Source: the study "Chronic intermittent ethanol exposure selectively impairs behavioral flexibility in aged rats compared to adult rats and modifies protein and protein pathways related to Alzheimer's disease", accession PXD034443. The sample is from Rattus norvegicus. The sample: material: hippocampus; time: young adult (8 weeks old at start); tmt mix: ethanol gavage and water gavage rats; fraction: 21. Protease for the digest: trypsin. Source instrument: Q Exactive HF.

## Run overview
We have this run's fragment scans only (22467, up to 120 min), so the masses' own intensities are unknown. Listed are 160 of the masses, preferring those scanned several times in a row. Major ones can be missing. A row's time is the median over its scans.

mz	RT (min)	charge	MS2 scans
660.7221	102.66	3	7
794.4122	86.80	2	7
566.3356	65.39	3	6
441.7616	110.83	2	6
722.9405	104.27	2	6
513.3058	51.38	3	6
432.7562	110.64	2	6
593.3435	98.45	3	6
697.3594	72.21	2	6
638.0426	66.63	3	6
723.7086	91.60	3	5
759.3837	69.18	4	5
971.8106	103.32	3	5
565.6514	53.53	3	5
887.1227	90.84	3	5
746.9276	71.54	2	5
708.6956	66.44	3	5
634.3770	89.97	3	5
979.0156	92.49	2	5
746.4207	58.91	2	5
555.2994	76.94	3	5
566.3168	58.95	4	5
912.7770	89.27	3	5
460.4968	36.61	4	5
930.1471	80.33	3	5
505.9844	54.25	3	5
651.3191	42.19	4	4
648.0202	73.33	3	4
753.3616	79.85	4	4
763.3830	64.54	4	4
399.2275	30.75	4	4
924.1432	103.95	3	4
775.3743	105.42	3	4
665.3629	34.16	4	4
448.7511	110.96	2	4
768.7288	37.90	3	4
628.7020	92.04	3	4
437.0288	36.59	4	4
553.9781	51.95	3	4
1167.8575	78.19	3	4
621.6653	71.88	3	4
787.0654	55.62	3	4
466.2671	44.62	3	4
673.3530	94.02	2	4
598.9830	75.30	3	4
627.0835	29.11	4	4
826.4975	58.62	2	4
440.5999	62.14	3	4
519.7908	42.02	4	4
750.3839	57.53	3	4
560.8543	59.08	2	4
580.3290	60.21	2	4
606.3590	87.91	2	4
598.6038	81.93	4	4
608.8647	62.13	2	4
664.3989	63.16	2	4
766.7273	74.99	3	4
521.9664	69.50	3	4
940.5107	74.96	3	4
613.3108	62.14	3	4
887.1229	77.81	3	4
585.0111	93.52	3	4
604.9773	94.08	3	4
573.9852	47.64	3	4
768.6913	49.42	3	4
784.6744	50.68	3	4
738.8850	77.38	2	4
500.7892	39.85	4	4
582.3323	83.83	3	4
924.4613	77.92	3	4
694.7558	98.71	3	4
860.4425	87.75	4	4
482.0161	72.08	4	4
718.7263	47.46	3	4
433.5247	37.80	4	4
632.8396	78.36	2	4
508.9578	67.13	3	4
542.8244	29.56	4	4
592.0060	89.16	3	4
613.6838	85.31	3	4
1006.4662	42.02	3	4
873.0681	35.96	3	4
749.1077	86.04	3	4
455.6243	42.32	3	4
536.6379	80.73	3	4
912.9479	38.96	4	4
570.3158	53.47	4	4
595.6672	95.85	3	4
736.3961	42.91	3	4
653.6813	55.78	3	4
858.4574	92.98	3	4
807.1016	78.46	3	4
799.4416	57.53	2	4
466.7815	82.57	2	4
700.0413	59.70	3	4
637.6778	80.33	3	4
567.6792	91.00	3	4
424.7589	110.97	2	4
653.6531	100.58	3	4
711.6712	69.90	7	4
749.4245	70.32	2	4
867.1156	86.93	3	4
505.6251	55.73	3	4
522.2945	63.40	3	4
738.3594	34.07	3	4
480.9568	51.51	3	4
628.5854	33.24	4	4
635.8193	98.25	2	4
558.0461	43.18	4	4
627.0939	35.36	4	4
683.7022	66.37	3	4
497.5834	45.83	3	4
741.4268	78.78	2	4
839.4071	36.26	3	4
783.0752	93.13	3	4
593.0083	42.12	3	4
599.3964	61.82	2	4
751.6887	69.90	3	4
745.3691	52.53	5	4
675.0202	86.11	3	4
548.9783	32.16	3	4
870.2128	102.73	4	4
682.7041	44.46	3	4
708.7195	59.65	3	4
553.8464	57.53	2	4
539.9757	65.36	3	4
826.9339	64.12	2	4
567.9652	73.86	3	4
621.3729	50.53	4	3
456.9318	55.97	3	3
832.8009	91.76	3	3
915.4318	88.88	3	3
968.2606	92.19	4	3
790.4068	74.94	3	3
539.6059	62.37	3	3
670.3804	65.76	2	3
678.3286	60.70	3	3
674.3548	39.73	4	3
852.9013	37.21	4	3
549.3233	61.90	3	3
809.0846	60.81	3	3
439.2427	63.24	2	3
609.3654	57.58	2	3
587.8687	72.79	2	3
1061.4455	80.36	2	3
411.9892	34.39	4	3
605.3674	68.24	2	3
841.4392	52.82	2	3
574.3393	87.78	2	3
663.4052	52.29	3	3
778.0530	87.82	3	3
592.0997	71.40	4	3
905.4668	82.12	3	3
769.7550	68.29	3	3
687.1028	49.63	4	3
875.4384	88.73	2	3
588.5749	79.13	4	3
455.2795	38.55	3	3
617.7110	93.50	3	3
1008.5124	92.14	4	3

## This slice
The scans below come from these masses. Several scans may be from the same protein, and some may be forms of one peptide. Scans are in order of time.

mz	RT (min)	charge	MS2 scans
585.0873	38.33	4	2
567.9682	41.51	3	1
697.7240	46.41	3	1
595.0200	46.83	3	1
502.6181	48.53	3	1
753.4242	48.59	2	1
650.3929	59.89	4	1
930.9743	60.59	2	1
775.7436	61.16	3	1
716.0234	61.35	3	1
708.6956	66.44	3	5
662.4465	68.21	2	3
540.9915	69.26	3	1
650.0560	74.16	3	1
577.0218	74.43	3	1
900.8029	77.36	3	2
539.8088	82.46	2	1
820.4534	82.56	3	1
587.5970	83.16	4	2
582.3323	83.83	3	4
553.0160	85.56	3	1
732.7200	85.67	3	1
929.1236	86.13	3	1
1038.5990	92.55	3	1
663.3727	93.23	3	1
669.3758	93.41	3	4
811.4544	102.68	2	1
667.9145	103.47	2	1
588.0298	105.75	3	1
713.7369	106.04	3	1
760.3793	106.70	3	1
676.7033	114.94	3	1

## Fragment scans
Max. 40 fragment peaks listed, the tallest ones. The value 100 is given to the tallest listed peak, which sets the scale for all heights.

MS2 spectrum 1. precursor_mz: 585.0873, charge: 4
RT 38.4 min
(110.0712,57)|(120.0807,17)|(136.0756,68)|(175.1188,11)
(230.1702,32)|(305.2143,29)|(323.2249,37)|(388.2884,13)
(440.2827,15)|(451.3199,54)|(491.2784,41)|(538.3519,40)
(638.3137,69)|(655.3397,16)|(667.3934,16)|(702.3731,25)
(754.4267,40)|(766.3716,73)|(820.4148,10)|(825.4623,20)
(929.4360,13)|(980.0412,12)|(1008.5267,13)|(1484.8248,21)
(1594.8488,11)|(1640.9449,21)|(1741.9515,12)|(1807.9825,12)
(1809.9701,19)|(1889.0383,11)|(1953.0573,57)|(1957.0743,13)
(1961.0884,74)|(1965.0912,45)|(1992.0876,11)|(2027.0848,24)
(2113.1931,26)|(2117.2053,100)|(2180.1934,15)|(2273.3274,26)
Peptide call: not identified

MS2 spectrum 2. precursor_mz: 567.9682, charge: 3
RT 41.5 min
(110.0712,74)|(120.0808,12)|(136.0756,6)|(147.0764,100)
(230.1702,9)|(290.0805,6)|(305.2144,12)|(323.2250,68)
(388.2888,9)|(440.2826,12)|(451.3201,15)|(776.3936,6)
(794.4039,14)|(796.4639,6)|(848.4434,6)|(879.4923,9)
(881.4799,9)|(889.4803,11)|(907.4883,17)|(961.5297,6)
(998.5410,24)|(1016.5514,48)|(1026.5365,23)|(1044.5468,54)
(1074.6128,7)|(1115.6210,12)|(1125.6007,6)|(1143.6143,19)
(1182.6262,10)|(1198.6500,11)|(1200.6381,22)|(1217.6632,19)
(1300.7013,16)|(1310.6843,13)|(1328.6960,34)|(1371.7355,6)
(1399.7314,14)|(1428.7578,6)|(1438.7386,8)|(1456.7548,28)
Peptide call: (+304.21)-EC(+57.02)ISIHVGQAGVQ, high, 99%
Source protein: Tubulin alpha-1A chain (Tuba1a, P68370) (or a close relative)
Annotation:
110.07	imm. H
147.08	y1
305.21	tag ion
776.39	b4-H2O
794.40	b4
879.49	a5
889.48	b5-H2O
907.49	b5
1016.55	a6
1026.54	b6-H2O
1044.55	b6
1115.62	a7
1125.60	b7-H2O
1143.61	b7
1182.63	b8-H2O
1200.64	b8
1300.70	a9
1310.68	b9-H2O
1328.70	b9
1371.74	a10
1399.73	b10
1428.76	a11
1438.74	b11-H2O
1456.75	b11

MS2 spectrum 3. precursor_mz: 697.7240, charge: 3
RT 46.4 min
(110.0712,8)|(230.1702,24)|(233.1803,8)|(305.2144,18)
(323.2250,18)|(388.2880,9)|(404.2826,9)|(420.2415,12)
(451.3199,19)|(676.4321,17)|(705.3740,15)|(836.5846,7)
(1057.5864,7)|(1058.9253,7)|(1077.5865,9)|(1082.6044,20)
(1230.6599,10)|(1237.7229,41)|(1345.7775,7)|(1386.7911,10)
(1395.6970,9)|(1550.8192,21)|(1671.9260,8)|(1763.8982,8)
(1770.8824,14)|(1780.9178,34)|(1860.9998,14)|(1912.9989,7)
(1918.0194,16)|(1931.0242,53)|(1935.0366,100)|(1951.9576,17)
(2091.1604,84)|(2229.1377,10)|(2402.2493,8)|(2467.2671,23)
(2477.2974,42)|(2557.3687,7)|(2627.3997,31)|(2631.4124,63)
Peptide call: (+304.21)-DLGN(+0.98)MEENK(+304.21)K(+304.21), low, 40%
Source protein: CD166 antigen (Alcam, O35112), if the peptide is right
Annotation:
305.21	tag ion
420.24	b1
451.32	y1
705.37	b4
1386.79	y6
1671.93	y9
2091.16	p

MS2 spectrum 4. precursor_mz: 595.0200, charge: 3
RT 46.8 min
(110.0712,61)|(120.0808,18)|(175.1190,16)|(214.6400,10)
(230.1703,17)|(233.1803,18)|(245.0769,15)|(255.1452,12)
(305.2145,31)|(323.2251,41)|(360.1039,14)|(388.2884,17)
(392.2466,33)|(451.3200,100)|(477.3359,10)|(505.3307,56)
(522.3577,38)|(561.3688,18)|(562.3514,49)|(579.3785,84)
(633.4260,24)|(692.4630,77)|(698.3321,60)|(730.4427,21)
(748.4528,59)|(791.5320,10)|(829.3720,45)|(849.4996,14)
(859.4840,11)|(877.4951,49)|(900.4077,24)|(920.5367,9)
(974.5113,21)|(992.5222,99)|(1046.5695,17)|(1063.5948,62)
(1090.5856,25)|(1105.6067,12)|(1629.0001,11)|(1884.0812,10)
Peptide call: SLK(+304.21)DEDVLQK(+304.21), high, 99%
Source protein: Very-long-chain enoyl-CoA reductase (Tecr, Q64232)
Annotation:
245.08	internal DE
305.21	tag ion
360.10	internal DED
451.32	y1
561.37	y2-H2O
562.35	y2-NH3
579.38	y2
633.43	b3
692.46	y3
730.44	b4-H2O
748.45	b4
791.53	y4
849.50	a5
859.48	b5-H2O
877.50	b5
974.51	b6-H2O
992.52	b6

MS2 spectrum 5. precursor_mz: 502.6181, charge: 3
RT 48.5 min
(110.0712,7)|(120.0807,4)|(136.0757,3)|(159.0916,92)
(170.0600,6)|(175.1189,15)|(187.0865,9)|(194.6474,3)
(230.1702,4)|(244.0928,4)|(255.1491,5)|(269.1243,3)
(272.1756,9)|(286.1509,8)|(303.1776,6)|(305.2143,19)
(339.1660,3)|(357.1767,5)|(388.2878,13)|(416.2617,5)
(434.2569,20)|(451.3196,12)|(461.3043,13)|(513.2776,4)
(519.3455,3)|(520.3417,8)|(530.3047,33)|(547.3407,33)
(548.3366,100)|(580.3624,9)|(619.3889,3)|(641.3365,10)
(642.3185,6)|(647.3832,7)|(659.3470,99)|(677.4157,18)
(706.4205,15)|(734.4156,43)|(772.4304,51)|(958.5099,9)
Peptide call: DK(+304.21)WIENLQR, high, 99%
Source protein: Ras/Rap GTPase-activating protein SynGAP (Syngap1, Q9QUH6)
Annotation:
159.09	imm. W
175.12	y1
244.09	internal EN
286.15	y2-NH3
303.18	y2
305.21	tag ion
339.17	internal IEN-H2O
357.18	internal IEN
416.26	y3
513.28	y4-NH3
520.34	a2
530.30	y4
548.34	b2
619.39	internal K(+304.21)W
641.34	y5-H2O
642.32	y5-NH3
659.35	y5
706.42	a3
734.42	b3
772.43	y6
958.51	y7

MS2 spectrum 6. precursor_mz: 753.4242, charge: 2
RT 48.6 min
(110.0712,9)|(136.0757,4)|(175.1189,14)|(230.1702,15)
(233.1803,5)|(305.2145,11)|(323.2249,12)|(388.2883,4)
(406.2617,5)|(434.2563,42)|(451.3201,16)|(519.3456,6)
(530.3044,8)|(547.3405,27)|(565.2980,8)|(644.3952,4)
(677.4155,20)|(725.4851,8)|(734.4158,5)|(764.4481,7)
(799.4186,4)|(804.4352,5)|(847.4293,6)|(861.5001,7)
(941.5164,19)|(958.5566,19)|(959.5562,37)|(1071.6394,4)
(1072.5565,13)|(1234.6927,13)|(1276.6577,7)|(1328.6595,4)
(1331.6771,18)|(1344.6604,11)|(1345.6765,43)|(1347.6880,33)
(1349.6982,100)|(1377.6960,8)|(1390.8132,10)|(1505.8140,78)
The same neutral mass as scan 5, at another charge and at about the same time. Shared peaks include that scan's b3, y1 and y4.
Peptide call: DK(+304.21)WIENLQR, medium, 75%
Source protein: Ras/Rap GTPase-activating protein SynGAP (Syngap1, Q9QUH6), if the peptide is right
Annotation:
175.12	y1
305.21	tag ion
530.30	y4
734.42	b3
1072.56	b6-H2O
1390.81	y8

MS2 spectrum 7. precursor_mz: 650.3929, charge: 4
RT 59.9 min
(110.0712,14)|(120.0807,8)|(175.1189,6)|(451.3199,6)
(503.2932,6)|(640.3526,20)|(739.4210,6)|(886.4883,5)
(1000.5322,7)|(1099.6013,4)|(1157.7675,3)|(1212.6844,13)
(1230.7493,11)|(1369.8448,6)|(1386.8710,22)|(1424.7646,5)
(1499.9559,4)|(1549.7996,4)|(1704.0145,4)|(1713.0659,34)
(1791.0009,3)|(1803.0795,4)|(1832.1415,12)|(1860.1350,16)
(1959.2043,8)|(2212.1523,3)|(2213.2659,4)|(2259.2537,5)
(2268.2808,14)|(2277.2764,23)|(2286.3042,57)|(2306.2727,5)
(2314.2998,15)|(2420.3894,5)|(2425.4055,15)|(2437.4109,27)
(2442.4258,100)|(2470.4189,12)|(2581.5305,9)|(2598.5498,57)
Peptide call: (+304.21)-K(+304.21)APIRPDIVNFVHTNLR, high, 99%
Source protein: Large ribosomal subunit protein uL4 (Rpl4, P50878)
Annotation:
110.07	imm. H
120.08	imm. F
175.12	y1
503.29	y4
640.35	y5
739.42	y6
886.49	y7
1000.53	y8
1099.60	y9
1157.77	b5-NH3
1212.68	y10
1369.84	b7-NH3
1386.87	b7
1424.76	y12
1499.96	b8
1713.07	b10
1791.00	y15
1832.14	a11
1860.14	b11
1959.20	b12
2598.55	p

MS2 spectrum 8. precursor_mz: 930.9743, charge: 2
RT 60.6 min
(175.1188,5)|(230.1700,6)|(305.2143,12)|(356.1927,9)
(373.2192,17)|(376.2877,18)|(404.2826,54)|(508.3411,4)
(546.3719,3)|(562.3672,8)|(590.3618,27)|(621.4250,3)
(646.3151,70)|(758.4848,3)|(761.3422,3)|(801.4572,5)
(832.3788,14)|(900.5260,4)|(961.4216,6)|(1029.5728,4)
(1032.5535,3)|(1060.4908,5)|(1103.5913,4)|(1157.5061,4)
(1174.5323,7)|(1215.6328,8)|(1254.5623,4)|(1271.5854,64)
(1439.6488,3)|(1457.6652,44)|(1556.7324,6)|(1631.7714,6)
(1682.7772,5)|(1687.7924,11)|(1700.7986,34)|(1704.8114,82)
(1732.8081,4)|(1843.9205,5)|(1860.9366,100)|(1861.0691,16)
Peptide call: (+304.21)-VWPNVEADGSEPTR, high, 99%
Source protein: Phosphatidylinositol 3-kinase catalytic subunit type 3 (Pik3c3, O88763)
Annotation:
175.12	y1
305.21	tag ion
356.19	y3-NH3
373.22	y3
376.29	a1
404.28	b1
562.37	a2
590.36	b2
646.32	y6
761.34	y7
801.46	b4
832.38	y8
900.53	b5
961.42	y9
1029.57	b6
1060.49	y10
1157.51	y11-NH3
1174.53	y11
1215.63	b8
1254.56	y12-NH3
1271.59	y12
1439.65	y13-H2O
1457.67	y13
1860.94	p

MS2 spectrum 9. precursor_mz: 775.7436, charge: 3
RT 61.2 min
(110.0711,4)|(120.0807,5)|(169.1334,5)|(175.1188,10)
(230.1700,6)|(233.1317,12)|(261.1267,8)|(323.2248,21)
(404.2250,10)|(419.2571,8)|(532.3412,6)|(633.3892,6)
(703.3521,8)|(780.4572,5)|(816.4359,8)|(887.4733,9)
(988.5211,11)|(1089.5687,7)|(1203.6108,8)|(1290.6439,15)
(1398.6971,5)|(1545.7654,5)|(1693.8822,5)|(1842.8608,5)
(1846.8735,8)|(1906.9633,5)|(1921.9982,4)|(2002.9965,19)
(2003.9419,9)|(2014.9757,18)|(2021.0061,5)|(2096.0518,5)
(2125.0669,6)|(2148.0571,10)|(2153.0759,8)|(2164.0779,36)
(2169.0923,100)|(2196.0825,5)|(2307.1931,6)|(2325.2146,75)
Peptide call: (+304.21)-RAVC(+57.02)MLSNTTAIAEAWAR, high, 99%
Source protein: Tubulin alpha-1A chain (Tuba1a, P68370) (or a close relative)
Annotation:
175.12	y1
703.35	y6
816.44	y7
887.47	y8
988.52	y9
1089.57	y10
1203.61	y11
1290.64	y12
2325.21	p

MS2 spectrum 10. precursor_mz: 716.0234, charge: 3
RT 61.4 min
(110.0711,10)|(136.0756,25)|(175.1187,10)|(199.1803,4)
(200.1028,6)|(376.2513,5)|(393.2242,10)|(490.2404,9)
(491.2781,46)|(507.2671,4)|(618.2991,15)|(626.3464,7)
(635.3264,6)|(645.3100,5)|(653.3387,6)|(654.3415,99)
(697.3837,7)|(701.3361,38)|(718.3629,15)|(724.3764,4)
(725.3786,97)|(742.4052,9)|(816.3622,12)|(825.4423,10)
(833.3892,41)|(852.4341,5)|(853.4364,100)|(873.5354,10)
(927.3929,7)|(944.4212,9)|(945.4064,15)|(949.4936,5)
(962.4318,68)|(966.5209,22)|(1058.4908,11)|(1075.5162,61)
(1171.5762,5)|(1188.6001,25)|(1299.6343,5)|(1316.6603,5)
Peptide call: (+304.21)-ADSFNLSLSAMSQEWR, medium, 65%
Source protein: FRAS1 related extracellular matrix 2 (Frem2, D3ZG74), if the peptide is right
Annotation:
175.12	y1
376.25	b1
490.24	y3
491.28	b2
618.30	y4
697.38	a4
725.38	b4

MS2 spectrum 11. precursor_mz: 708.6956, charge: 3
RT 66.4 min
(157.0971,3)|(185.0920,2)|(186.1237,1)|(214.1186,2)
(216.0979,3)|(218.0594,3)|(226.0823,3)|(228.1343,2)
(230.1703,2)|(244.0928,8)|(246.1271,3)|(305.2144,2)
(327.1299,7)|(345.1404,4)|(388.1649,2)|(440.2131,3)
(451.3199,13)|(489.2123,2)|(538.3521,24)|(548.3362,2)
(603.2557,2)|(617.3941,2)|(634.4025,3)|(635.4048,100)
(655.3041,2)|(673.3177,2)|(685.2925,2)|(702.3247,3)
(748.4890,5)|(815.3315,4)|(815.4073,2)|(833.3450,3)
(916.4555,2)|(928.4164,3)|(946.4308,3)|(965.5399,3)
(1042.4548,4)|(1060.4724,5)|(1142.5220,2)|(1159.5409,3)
Peptide call: NETLGGTC(+57.02)LNVGC(+57.02)IPSK(+304.21), high, 99%
Source protein: Dihydrolipoyl dehydrogenase, mitochondrial (Dld, Q6P6R2)
Annotation:
157.10	internal VG
185.09	internal PS
186.12	internal NV-CO
214.12	internal NV
216.10	a2
218.06	internal GC(+57.02)
226.08	b2-H2O
228.13	internal LN
244.09	b2
305.21	tag ion
327.13	b3-H2O
345.14	b3
388.16	internal C(+57.02)LN
440.21	b4-H2O
451.32	y1
489.21	internal TC(+57.02)LN
538.35	y2
617.39	y3-H2O
635.40	y3
655.30	b7-H2O
673.32	b7
748.49	y4
815.33	b8-H2O
833.35	b8
928.42	b9-H2O
946.43	b9
965.54	y6
1042.45	b10-H2O
1060.47	b10
1142.52	b11-NH3
1159.54	b11

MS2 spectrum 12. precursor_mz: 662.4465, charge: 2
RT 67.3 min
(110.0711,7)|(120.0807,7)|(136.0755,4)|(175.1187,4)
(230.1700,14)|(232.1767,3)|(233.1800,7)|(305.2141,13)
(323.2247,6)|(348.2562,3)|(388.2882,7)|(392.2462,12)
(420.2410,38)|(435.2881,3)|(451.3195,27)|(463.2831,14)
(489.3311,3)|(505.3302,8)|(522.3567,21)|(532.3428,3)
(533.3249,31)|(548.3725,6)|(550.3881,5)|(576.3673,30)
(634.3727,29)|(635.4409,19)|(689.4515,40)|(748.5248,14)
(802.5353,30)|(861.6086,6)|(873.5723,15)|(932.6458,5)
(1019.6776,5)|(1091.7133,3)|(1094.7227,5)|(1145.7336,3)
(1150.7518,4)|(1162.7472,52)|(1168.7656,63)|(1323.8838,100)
Peptide call: (+304.21)-SALLLAK(+304.21), high, 99%
Source protein: Semaphorin-4D (Sema4d, A0A8I6G5Q1)
Annotation:
305.21	tag ion
392.25	b1
435.29	a2
451.32	y1
463.28	b2
505.33	y2-NH3
522.36	y2
548.37	a3
576.37	b3
635.44	y3
689.45	b4
748.52	y4
802.54	b5
861.61	y5
873.57	b6
932.65	y6
1323.88	p

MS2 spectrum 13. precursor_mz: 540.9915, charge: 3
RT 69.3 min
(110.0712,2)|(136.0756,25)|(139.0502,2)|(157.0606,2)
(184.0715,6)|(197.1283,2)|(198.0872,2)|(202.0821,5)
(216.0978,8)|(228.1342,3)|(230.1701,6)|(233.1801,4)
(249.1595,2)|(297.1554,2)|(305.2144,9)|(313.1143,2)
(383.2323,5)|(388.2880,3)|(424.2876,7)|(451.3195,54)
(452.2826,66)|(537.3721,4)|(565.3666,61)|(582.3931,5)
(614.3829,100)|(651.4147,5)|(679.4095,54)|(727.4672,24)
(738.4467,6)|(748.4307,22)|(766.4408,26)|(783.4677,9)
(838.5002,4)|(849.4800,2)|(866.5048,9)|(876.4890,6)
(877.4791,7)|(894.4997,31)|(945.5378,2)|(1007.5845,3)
Peptide call: (+304.21)-FLNSQIYK(+304.21), high, 99%
Source protein: Regulator of G-protein signaling 17 (Predicted), isoform CRA_a (Rgs17, A6KIP2)
Annotation:
136.08	imm. Y
184.07	internal NS-H2O
198.09	internal SQ-H2O
202.08	internal NS
216.10	internal SQ
228.13	internal LN
305.21	tag ion
424.29	a1
451.32	y1
452.28	b1
537.37	a2
565.37	b2
614.38	y2
651.41	a3
679.41	b3
727.47	y3
738.45	a4
748.43	b4-H2O
766.44	b4
838.50	y4-NH3
866.50	a5
876.49	b5-H2O
877.48	b5-NH3
894.50	b5
1007.58	b6

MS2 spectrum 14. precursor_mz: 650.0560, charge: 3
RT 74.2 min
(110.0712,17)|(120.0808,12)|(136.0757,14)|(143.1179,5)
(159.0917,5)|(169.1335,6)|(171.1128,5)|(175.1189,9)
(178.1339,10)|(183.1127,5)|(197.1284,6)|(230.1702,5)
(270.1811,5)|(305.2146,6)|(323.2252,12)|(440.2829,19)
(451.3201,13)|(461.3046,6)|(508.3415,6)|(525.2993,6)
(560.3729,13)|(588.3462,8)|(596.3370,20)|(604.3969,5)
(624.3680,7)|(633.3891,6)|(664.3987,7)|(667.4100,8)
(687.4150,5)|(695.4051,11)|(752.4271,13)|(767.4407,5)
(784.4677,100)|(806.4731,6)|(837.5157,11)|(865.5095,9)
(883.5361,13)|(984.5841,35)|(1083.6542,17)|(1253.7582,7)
Peptide call: (+304.21)-AGYVGLVTVPVATLAGR, high, 99%
Source protein: Ras/Rap GTPase-activating protein SynGAP (Syngap1, Q9QUH6)
Annotation:
136.08	imm. Y
143.12	internal GL-CO
169.13	internal VP-CO
171.11	internal GL
175.12	y1
197.13	internal VP
270.18	internal VGL
305.21	tag ion
588.35	y6
596.34	b3
667.41	a4
687.42	y7
695.41	b4
752.43	b5
767.44	y8-NH3
784.47	y8
837.52	a6
865.51	b6
883.54	y9
984.58	y10
1083.65	y11
1253.76	y13

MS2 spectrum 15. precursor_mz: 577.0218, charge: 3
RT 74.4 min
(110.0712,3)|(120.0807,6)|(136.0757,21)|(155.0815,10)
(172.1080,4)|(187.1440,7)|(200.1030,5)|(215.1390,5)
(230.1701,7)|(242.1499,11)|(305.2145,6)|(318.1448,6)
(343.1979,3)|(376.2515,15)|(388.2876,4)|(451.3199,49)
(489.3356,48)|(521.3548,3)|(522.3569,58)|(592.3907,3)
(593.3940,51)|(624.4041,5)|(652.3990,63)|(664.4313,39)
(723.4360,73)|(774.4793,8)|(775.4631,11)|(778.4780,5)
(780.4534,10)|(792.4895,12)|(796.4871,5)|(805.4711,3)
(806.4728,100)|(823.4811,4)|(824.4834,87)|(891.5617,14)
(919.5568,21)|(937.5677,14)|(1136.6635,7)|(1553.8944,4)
Peptide call: (+304.21)-ALYATLQAAAK(+304.21), high, 99%
Source protein: PNMA family member 8B (Pnma8b, D3ZQN3)
Annotation:
136.08	imm. Y
172.11	internal QA-CO
187.14	internal TL-CO
200.10	internal QA
215.14	internal TL
242.15	internal LQ
305.21	tag ion
343.20	internal TLQ
376.25	b1
451.32	y1
489.34	b2
522.36	y2
593.39	y3
624.40	a3
652.40	b3
664.43	y4
723.44	b4
775.46	y5-NH3
792.49	y5
796.49	a5
806.47	b5-H2O
824.48	b5
919.56	b6-H2O
937.57	b6
1136.66	b8

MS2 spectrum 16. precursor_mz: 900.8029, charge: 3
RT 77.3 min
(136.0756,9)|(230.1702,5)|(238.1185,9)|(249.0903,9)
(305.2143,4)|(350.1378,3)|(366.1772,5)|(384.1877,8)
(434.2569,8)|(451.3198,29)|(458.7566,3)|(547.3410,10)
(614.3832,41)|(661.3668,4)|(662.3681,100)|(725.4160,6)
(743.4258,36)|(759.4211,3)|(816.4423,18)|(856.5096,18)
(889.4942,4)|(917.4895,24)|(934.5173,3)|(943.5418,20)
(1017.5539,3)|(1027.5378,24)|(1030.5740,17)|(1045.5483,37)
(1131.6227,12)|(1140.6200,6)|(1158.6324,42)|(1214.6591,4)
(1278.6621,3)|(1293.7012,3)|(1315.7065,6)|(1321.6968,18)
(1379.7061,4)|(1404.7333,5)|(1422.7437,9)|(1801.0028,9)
Peptide call: (+304.21)-EIDPGTQLYTM(+15.99)TSSLEYK(+304.21), high, 99%
Source protein: CD166 antigen (Alcam, O35112)
Annotation:
136.08	imm. Y
249.09	internal TM(+15.99)
305.21	tag ion
350.14	internal TM(+15.99)T
384.19	internal PGTQ
434.26	b1
451.32	y1
547.34	b2
614.38	y2
662.37	b3
725.42	y3-H2O
743.43	y3
759.42	b4
816.44	b5
856.51	y4
889.49	a6
917.49	b6
943.54	y5
1017.55	a7
1027.54	b7-H2O
1030.57	y6
1045.55	b7
1131.62	y7
1140.62	b8-H2O
1158.63	b8
1214.66	y8-CH4SO
1278.66	y8
1293.70	a9
1315.71	y9-CH4SO
1321.70	b9
1379.71	y9
1404.73	b10-H2O
1422.74	b10

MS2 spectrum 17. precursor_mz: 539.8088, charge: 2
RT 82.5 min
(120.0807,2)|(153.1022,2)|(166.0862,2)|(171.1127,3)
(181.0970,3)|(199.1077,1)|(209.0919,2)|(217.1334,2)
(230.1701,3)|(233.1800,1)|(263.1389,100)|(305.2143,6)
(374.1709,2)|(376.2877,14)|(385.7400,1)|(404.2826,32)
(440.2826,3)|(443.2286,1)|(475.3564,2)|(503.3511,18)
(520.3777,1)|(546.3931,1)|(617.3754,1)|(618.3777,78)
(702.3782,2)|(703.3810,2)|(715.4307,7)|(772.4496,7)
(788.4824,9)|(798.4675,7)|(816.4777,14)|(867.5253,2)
Peptide call: (+304.21)-VVDPTPF, high, 99%
Source protein: Carbonyl reductase [NADPH] 1 (Cbr1, P47727)
Annotation:
120.08	imm. F
166.09	y1
171.11	internal PT-CO
181.10	internal PT-H2O
199.11	internal PT
263.14	y2
305.21	tag ion
376.29	a1
404.28	b1
443.23	y4-H2O
475.36	a2
503.35	b2
618.38	b3
715.43	b4
788.48	a5
798.47	b5-H2O
816.48	b5

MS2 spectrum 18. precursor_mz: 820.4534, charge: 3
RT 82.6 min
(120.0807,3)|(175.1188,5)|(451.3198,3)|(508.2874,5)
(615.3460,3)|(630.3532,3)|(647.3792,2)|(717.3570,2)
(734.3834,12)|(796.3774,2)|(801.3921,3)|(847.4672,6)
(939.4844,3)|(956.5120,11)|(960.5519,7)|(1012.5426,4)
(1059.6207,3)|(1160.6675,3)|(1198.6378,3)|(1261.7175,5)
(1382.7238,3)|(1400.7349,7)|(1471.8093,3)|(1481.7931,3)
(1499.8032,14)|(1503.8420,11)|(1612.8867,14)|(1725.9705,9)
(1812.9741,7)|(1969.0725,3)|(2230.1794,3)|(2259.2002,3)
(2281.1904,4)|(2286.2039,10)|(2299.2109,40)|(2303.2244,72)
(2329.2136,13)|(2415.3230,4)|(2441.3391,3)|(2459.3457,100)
Peptide call: (+304.21)-GERPPDLETTVILPESVFR, high, 99%
Source protein: Cadherin EGF LAG seven-pass G-type receptor 2 (Celsr2, Q9QYP2)
Annotation:
120.08	imm. F
175.12	y1
508.29	y4
630.35	b3-NH3
647.38	b3
717.36	y6-NH3
734.38	y6
847.47	y7
939.48	b6-NH3
956.51	b6
960.55	y8
1059.62	y9
1160.67	y10
1198.64	b8
1261.72	y11
1382.72	b10-H2O
1400.73	b10
1471.81	a11
1481.79	b11-H2O
1499.80	b11
1503.84	y13
1612.89	b12
1725.97	b13
1812.97	y16
1969.07	y17
2459.35	p

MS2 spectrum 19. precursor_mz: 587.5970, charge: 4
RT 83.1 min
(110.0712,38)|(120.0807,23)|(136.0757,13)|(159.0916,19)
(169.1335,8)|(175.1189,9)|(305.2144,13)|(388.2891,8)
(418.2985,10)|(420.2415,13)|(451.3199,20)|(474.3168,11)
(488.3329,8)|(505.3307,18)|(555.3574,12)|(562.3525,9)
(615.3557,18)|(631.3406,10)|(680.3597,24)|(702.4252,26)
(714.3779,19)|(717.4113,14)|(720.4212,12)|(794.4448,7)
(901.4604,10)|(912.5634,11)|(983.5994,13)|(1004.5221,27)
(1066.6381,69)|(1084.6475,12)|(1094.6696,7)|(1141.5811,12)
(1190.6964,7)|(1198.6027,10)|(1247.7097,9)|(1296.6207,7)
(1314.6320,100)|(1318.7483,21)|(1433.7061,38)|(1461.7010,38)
Peptide call: (+304.21)-IHFPLATYAPVIS(-18.01)AEK(+304.21), low, 45%; or (+304.21)-IHFPLATYAPVISAE(-18.01)K(+304.21), low, 40%
The doubt is over which residue is modified.
Source protein: Tubulin alpha-1A chain (Tuba1a, P68370) (or a close relative)
Annotation under the best match:
110.07	imm. H
120.08	imm. F
136.08	imm. Y
305.21	tag ion
418.30	b1
451.32	y1
555.36	b2
562.35	y2-H2O
615.36	b8-H2O++
702.43	b3
720.42	y4
912.56	b5
983.60	b6
1066.64	b7-H2O
1084.65	b7
1247.71	b8
1318.75	b9

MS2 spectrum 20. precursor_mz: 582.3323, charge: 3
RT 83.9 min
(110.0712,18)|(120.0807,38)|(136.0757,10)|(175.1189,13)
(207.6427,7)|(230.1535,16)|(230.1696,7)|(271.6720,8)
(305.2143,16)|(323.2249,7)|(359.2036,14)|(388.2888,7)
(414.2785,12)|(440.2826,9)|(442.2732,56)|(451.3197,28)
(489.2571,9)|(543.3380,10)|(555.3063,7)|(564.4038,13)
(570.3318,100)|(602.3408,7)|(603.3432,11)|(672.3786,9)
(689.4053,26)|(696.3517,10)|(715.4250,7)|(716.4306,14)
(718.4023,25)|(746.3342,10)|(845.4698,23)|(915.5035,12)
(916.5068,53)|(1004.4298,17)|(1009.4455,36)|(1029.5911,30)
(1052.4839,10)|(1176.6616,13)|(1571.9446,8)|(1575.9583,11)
Peptide call: (+304.21)-HQFLAEILQWR, high, 99%
Source protein: Disco-interacting protein 2 homolog B (Dip2b, A0ABK0M0J6)
Annotation:
110.07	imm. H
120.08	imm. F
175.12	y1
305.21	tag ion
359.20	b3++
414.28	a1
442.27	b1
489.26	y3
570.33	b2
602.34	y4
689.41	a3
715.43	y5
915.50	y7

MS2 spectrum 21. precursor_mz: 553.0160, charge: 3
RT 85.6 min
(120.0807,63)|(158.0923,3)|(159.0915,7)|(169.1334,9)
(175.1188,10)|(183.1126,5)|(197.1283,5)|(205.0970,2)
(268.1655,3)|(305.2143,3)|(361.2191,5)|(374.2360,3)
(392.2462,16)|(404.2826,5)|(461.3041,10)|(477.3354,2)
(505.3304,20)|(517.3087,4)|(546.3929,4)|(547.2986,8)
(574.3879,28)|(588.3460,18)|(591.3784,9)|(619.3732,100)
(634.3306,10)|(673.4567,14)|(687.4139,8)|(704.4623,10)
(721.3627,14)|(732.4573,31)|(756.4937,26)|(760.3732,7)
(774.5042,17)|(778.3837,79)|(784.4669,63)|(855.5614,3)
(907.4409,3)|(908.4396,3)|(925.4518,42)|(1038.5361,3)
Relative to scan 14, the neutral mass is about 291.12 Da lighter. Recurring here: scan 14's y1, y6, y7 and y8. Shifted by that mass: that scan's b4 to 404.28 (b1 here), b5 to 461.30 (b2 here), b6 to 574.39 (b3 here).
Peptide call: (+304.21)-VGLVTVPVATLAGR, high, 99%
Source protein: Ras/Rap GTPase-activating protein SynGAP (Syngap1, Q9QUH6)
Annotation:
158.09	y1-NH3
175.12	y1
268.17	internal PVA
305.21	tag ion
404.28	b1
461.30	b2
517.31	y5
546.39	a3
574.39	b3
588.35	y6
673.46	b4
687.41	y7
756.49	b5-H2O
774.50	b5
784.47	y8
855.56	b6-H2O

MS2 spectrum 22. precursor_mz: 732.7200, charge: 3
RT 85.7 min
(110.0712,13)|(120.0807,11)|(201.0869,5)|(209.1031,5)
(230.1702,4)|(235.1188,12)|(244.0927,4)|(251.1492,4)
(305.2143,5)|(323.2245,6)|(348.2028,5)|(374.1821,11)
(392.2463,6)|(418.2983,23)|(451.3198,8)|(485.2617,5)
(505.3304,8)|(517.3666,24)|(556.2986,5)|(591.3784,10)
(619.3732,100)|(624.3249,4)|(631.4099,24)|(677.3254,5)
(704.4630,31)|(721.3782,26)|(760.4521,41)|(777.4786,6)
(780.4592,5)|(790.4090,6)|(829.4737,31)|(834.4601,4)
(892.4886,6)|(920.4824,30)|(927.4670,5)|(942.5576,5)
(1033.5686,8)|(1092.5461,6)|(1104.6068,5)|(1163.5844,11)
Peptide call: (+304.21)-LVNEC(+57.02)LAEELPHIHAF, high, 99%
Source protein: BolA-like protein 2 (Bola2, D4A9P7)
Annotation:
110.07	imm. H
120.08	imm. F
201.09	internal AE
209.10	internal HA
235.12	internal PH
244.09	internal NE
251.15	internal HI
305.21	tag ion
348.20	internal LPH
374.18	y3
418.30	b1
485.26	internal PHIH
517.37	b2
556.30	internal PHIHA
624.32	y5
631.41	b3
721.38	y6
760.45	b4
834.46	y7
892.49	a5
920.48	b5
1033.57	b6
1092.55	y9
1104.61	b7
1163.58	y10

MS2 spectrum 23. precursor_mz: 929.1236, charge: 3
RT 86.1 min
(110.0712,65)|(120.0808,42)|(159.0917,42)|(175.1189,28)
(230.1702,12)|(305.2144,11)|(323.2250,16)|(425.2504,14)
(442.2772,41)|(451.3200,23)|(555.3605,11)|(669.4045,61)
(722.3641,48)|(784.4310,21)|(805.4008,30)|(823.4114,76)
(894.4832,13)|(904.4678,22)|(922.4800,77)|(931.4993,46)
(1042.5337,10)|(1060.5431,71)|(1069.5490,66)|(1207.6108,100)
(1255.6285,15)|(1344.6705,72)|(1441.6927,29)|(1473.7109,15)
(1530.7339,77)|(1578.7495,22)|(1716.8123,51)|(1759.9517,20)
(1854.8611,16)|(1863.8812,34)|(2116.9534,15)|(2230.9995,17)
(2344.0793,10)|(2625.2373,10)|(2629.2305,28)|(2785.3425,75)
Peptide call: (+304.21)-SASGDTVFWGEHFEFN(+0.98)NLPAVR, fairly high, 95%
Source protein: Ras/Rap GTPase-activating protein SynGAP (Syngap1, Q9QUH6)
Annotation:
110.07	imm. H
120.08	imm. F
159.09	imm. W
175.12	y1
305.21	tag ion
425.25	y4-NH3
442.28	y4
555.36	y5
669.40	y6
722.36	b5
784.43	y7
805.40	b6-H2O
823.41	b6
894.48	a7
904.47	b7-H2O
922.48	b7
931.50	y8
1042.53	y9-H2O
1060.54	y9
1069.55	b8
1207.61	y10
1255.63	b9
1344.67	y11
1441.69	b11
1473.71	y12
1530.73	y13
1578.75	b12
1716.81	y14
1854.86	b14
1863.88	y15
2116.95	b16
2231.00	b17
2344.08	b18
2785.34	p

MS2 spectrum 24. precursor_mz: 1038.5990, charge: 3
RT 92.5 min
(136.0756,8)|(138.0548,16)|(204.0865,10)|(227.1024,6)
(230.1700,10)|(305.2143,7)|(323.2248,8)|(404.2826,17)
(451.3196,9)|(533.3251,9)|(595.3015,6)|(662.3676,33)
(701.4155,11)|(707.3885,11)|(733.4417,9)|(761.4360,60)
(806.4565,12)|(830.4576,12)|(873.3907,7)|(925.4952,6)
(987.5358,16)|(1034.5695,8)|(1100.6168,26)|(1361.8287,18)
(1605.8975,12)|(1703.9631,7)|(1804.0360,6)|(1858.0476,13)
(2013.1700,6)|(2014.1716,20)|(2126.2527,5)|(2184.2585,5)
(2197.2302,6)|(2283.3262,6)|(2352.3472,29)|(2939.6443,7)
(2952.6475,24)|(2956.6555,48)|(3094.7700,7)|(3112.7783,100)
Peptide call: (+304.21)-VEEVPELPLVVEDK(+304.21)VESYK(+304.21), high, 99%
Source protein: Large ribosomal subunit protein uL4 (Rpl4, P50878)
Annotation:
136.08	imm. Y
227.10	internal PE
305.21	tag ion
404.28	b1
451.32	y1
533.33	b2
662.37	b3
701.42	y3
733.44	a4
761.44	b4
830.46	y4
987.54	b6
1100.62	b7
1361.83	y6
1605.90	y8
1804.04	y10
2014.17	y12

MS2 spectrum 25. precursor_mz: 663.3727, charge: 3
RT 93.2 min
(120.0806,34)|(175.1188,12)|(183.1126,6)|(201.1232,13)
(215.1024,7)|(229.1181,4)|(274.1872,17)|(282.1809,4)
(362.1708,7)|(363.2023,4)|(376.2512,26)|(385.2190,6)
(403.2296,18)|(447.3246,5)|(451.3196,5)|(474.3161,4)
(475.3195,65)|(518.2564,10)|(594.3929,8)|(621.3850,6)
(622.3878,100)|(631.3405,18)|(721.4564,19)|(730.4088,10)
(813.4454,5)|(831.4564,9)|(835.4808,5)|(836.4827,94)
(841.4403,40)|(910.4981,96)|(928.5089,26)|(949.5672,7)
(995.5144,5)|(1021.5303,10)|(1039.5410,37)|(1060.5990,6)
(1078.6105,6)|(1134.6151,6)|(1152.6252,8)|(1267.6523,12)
Peptide call: (+304.21)-AVFVDLEPT(-18.01)VIDEVR, medium, 65%; or (+304.21)-AVFVDLE(-18.01)PTVIDEVR, very low, 20%
The doubt is over which residue is modified.
Source protein: Tubulin alpha-1A chain (Tuba1a, P68370) (or a close relative)
Annotation under the best match:
120.08	imm. F
175.12	y1
183.11	internal T(-18.01)V
201.12	internal DL-CO
215.10	internal VD
229.12	internal DL
274.19	y2
362.17	internal FVD
376.25	b1
385.22	y3-H2O
403.23	y3
447.32	a2
475.32	b2
518.26	y4
594.39	a3
622.39	b3
631.34	y5
721.46	b4
730.41	y6
813.45	y7
836.48	b5
910.50	y8
949.57	b6
1021.53	y9-H2O
1039.54	y9
1060.60	b7-H2O
1078.61	b7
1134.62	y10-H2O
1152.63	y10
1267.65	y11

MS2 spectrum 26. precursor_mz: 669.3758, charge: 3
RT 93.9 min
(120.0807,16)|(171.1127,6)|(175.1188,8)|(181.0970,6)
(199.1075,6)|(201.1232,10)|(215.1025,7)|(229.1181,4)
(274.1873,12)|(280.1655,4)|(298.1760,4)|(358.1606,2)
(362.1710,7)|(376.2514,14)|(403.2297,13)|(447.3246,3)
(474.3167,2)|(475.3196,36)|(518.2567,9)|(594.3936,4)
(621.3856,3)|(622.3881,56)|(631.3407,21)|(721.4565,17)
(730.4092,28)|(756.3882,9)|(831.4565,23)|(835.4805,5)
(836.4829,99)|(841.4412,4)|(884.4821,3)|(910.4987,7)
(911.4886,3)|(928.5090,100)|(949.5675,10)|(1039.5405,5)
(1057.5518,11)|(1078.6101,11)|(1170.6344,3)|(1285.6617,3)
Peptide call: (+304.21)-AVFVDLEPTVIDEVR, high, 99%
Source protein: Tubulin alpha-1A chain (Tuba1a, P68370) (or a close relative)
Annotation:
120.08	imm. F
171.11	internal PT-CO
175.12	y1
181.10	internal PT-H2O
199.11	internal PT
201.12	internal TV
215.10	internal VD
229.12	internal DL
274.19	y2
280.17	internal PTV-H2O
298.18	internal PTV
358.16	internal DLE
362.17	internal FVD
376.25	b1
403.23	y3
447.32	a2
475.32	b2
518.26	y4
594.39	a3
622.39	b3
631.34	y5
721.46	b4
730.41	y6
831.46	y7
836.48	b5
910.50	y8-H2O
911.49	y8-NH3
928.51	y8
949.57	b6
1039.54	y9-H2O
1057.55	y9
1078.61	b7
1170.63	y10
1285.66	y11

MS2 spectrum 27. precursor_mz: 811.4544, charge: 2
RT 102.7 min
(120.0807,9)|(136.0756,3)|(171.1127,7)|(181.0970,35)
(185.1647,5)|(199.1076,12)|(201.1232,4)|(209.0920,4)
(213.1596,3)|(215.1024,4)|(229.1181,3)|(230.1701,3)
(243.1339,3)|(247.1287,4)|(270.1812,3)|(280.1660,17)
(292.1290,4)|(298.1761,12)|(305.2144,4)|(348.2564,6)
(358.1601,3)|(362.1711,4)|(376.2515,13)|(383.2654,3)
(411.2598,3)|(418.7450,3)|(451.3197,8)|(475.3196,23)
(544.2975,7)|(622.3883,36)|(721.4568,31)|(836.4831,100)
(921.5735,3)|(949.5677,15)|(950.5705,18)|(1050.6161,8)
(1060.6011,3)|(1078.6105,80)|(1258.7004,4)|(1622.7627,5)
Against scan 26, the neutral mass is about 384.21 Da lighter. Recurring here: that scan's b1, b2, b3, b4, b5, b6 and b7. Moved by the same mass: scan 26's y5 to 247.13 (y2 here), y8 to 544.30 (y5 here).
Peptide call: (+304.21)-AVFVDLEPTVID, high, 99%
Source protein: Tubulin alpha-1A chain (Tuba1a, P68370) (or a close relative)
Annotation:
120.08	imm. F
171.11	internal PT-CO
181.10	internal PT-H2O
185.16	internal VI-CO
199.11	internal PT
201.12	internal TV
213.16	internal VI
215.10	internal VD
229.12	y2-H2O
243.13	internal LE
247.13	y2
280.17	internal PTV-H2O
298.18	internal PTV
305.21	tag ion
348.26	a1
358.16	internal DLE
362.17	internal FVD
376.25	b1
411.26	internal PTVI
475.32	b2
544.30	y5
622.39	b3
721.46	b4
836.48	b5
921.57	a6
949.57	b6
1050.62	a7
1060.60	b7-H2O
1078.61	b7
1258.70	b9-H2O

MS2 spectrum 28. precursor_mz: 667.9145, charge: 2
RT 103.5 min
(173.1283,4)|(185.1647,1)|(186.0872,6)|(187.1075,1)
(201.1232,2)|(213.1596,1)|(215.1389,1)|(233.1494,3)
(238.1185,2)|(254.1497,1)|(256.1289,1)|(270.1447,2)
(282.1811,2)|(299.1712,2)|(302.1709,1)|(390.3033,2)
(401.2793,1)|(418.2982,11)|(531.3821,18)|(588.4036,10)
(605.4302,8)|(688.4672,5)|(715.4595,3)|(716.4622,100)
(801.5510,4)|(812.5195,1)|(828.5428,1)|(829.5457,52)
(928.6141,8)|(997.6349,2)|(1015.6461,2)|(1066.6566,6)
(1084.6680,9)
Peptide call: (+304.21)-LIGQIVSSIT, high, 99%
Source protein: Tubulin alpha-1A chain (Tuba1a, P68370) (or a close relative)
Annotation:
173.13	internal SI-CO
185.16	internal IV-CO
186.09	internal GQ
187.11	internal VS
201.12	internal SI
213.16	internal IV
215.14	y2-H2O
233.15	y2
299.17	internal IGQ
302.17	y3-H2O
390.30	a1
418.30	b1
531.38	b2
588.40	b3
688.47	a4
716.46	b4
801.55	a5
812.52	b5-NH3
829.55	b5
928.61	b6
997.63	b7-H2O
1015.65	b7
1084.67	b8-H2O

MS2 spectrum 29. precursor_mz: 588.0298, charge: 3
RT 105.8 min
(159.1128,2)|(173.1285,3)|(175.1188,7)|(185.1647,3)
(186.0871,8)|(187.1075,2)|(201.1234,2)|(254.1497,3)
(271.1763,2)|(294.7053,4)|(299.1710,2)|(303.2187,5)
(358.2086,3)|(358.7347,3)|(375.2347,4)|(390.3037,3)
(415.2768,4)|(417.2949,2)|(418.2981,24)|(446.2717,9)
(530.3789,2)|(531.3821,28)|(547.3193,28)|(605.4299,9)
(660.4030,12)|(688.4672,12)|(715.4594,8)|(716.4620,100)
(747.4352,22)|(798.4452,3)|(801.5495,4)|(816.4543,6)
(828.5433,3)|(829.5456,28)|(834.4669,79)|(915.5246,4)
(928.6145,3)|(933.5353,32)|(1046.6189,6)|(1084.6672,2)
Relative to scan 28, the neutral mass is about 427.25 Da heavier. Recurring here: that scan's b1, b2, b4, b5 and b6. Moved by the same mass: that scan's y2 to 660.40 (y6 here).
Peptide call: (+304.21)-LIGQIVSSITASLR, high, 99%
Source protein: Tubulin alpha-1A chain (Tuba1a, P68370) (or a close relative)
Annotation:
159.11	internal VS-CO
173.13	internal SI-CO
175.12	y1
186.09	internal GQ
187.11	internal VS
201.12	internal SI
271.18	y2-NH3
299.17	internal IGQ
358.21	y3-NH3
375.23	y3
390.30	a1
418.30	b1
446.27	y4
531.38	b2
547.32	y5
660.40	y6
688.47	a4
716.46	b4
747.44	y7
801.55	a5
816.45	y8-H2O
829.55	b5
834.47	y8
915.52	y9-H2O
928.61	b6
933.54	y9
1046.62	y10
1084.67	b8-H2O

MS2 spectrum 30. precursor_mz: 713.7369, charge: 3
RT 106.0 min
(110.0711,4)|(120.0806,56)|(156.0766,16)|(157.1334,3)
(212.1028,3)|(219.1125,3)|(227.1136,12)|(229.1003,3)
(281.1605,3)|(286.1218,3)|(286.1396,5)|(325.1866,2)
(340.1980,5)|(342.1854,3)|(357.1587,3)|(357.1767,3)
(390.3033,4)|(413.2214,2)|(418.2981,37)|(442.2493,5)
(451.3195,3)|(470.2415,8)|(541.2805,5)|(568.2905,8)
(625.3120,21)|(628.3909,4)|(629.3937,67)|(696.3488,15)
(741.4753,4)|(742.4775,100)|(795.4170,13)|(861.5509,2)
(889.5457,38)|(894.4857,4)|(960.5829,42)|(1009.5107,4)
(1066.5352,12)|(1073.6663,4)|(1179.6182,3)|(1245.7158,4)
Peptide call: (+304.21)-IPNIFAIGDVVAGPMLAH, high, 99%
Source protein: Dihydrolipoyl dehydrogenase, mitochondrial (Dld, Q6P6R2)
Annotation:
110.07	imm. H
120.08	imm. F
156.08	y1
212.10	internal PN
219.11	internal FA
227.11	y2
229.10	internal PM
286.12	internal GPM
286.14	internal IGD
325.19	internal PNI
340.20	y3
342.19	internal PML
357.16	internal AGPM
357.18	internal AIGD
390.30	a1
413.22	internal PMLA
418.30	b1
568.29	y5
625.31	y6
629.39	b3
696.35	y7
742.48	b4
795.42	y8
861.55	a5
889.55	b5
894.49	y9
960.58	b6
1009.51	y10
1066.54	y11
1073.67	b7
1179.62	y12
1245.72	b9

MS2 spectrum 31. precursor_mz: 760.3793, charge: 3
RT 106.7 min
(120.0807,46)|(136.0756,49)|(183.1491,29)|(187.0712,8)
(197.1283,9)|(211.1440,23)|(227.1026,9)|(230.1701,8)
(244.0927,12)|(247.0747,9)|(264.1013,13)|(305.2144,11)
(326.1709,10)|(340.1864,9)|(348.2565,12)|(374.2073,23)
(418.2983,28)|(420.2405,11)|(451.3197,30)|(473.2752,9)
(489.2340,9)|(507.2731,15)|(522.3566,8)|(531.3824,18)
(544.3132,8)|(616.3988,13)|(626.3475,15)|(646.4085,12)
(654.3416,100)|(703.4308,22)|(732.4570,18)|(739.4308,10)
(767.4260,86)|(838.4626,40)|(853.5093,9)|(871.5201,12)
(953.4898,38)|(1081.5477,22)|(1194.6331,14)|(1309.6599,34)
Peptide call: (+304.21)-DSFLADQLDPIYVAYNM, high, 99%
Source protein: Disco-interacting protein 2 homolog B (Dip2b, A0ABK0M0J6)
Annotation:
120.08	imm. F
136.08	imm. Y
183.15	internal PI-CO
187.07	internal AD
211.14	internal PI
244.09	internal DQ
247.07	y2-NH3
264.10	y2
305.21	tag ion
326.17	internal LDP
374.21	internal PIY
420.24	b1
473.28	internal PIYV
489.23	internal DPIY
507.27	b2
544.31	internal PIYVA
626.35	a3
654.34	b3
739.43	a4
767.43	b4
838.46	b5
953.49	b6
1081.55	b7
1194.63	b8
1309.66	b9

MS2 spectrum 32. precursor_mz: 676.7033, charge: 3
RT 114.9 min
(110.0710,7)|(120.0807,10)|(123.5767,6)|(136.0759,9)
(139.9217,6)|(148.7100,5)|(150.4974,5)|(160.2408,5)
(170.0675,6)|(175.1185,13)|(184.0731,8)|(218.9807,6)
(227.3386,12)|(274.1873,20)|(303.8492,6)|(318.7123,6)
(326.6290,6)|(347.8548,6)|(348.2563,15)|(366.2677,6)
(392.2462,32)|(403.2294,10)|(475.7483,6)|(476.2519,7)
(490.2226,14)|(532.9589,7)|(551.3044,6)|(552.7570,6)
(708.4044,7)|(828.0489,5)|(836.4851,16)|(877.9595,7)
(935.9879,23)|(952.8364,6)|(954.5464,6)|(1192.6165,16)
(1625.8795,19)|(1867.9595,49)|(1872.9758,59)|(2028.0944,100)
Peptide call: (+304.21)-AVFVDLEPTVIDEVR with a sodium ion in place of a proton (+21.982 Da) (unlocalised), low, 40%
Source protein: Tubulin alpha-1A chain (Tuba1a, P68370) (or a close relative), if the peptide is right
Annotation:
120.08	imm. F
175.12	y1
274.19	y2
348.26	a1
403.23	y3
475.75	y8++
476.25	y8++ isotope
836.49	b5
1192.62	y10
1625.88	b12
2028.09	p

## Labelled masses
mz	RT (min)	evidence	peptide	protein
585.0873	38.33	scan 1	unlabelled	-
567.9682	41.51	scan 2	(+304.21)-EC(+57.02)ISIHVGQAGVQ	Tuba1a (or a close relative)
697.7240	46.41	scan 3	(+304.21)-DLGN(+0.98)MEENK(+304.21)K(+304.21) (only a guess)	Alcam, if the peptide is right
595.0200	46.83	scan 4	SLK(+304.21)DEDVLQK(+304.21)	Tecr
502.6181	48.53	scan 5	DK(+304.21)WIENLQR	Syngap1
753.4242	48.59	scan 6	DK(+304.21)WIENLQR (uncertain)	Syngap1, if the peptide is right
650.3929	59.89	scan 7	(+304.21)-K(+304.21)APIRPDIVNFVHTNLR	Rpl4
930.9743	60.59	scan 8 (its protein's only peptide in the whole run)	(+304.21)-VWPNVEADGSEPTR	Pik3c3 (rests on one peptide)
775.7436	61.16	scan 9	(+304.21)-RAVC(+57.02)MLSNTTAIAEAWAR	Tuba1a (or a close relative)
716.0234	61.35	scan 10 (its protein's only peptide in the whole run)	(+304.21)-ADSFNLSLSAMSQEWR (uncertain)	Frem2, if the peptide is right (rests on one peptide)
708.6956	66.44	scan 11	NETLGGTC(+57.02)LNVGC(+57.02)IPSK(+304.21)	Dld
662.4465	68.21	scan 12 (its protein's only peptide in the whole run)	(+304.21)-SALLLAK(+304.21)	Sema4d (rests on one peptide)
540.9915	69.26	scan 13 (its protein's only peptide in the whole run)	(+304.21)-FLNSQIYK(+304.21)	Rgs17 (rests on one peptide)
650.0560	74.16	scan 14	(+304.21)-AGYVGLVTVPVATLAGR	Syngap1
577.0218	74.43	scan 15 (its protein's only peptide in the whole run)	(+304.21)-ALYATLQAAAK(+304.21)	Pnma8b (rests on one peptide)
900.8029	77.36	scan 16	(+304.21)-EIDPGTQLYTM(+15.99)TSSLEYK(+304.21)	Alcam
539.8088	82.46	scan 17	(+304.21)-VVDPTPF	Cbr1
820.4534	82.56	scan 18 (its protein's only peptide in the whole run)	(+304.21)-GERPPDLETTVILPESVFR	Celsr2 (rests on one peptide)
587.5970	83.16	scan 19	(+304.21)-IHFPLATYAPVIS(-18.01)AEK(+304.21) (site uncertain)	Tuba1a (or a close relative)
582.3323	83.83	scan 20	(+304.21)-HQFLAEILQWR	Dip2b
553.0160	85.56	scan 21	(+304.21)-VGLVTVPVATLAGR	Syngap1
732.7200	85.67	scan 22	(+304.21)-LVNEC(+57.02)LAEELPHIHAF	Bola2
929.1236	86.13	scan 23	(+304.21)-SASGDTVFWGEHFEFN(+0.98)NLPAVR	Syngap1
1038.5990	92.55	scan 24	(+304.21)-VEEVPELPLVVEDK(+304.21)VESYK(+304.21)	Rpl4
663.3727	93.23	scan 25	(+304.21)-AVFVDLEPT(-18.01)VIDEVR (site uncertain)	Tuba1a (or a close relative)
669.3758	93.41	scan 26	(+304.21)-AVFVDLEPTVIDEVR	Tuba1a (or a close relative)
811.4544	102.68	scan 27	(+304.21)-AVFVDLEPTVID	Tuba1a (or a close relative)
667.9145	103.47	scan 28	(+304.21)-LIGQIVSSIT	Tuba1a (or a close relative)
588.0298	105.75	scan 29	(+304.21)-LIGQIVSSITASLR	Tuba1a (or a close relative)
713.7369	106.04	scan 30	(+304.21)-IPNIFAIGDVVAGPMLAH	Dld
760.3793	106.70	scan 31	(+304.21)-DSFLADQLDPIYVAYNM	Dip2b
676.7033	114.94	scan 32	(+304.21)-AVFVDLEPTVIDEVR and a sodium ion in place of a proton (+21.982 Da), position not fixed by the fragments (only a guess)	Tuba1a (or a close relative), if the peptide is right

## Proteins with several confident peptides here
- Scans 2, 9, 19, 25, 26, 27, 28 and 29: 7 peptides of Tubulin alpha-1A chain (Tuba1a, P68370). These scans cover residues 3-15, 65-79, 230-243, 265-280 and 373-390 of its 451 residues. Each could also come from a close relative. Scan 32 may belong here too.
- Scans 5, 14, 21 and 23: 4 peptides of Ras/Rap GTPase-activating protein SynGAP (Syngap1, Q9QUH6). These scans cover residues 240-248, 300-321 and 340-356 of its 1308 residues. Scan 6 may belong here too.
- Scans 7 and 24: 2 peptides of Large ribosomal subunit protein uL4 (Rpl4, P50878). These scans cover residues 29-45 and 144-162 of its 421 residues.
- Scans 11 and 30: 2 peptides of Dihydrolipoyl dehydrogenase, mitochondrial (Dld, Q6P6R2). These scans cover residues 73-89 and 347-364 of its 509 residues.
- Scans 20 and 31: 2 peptides of Disco-interacting protein 2 homolog B (Dip2b, A0ABK0M0J6). These scans cover residues 1030-1040 and 1602-1618 of its 1618 residues.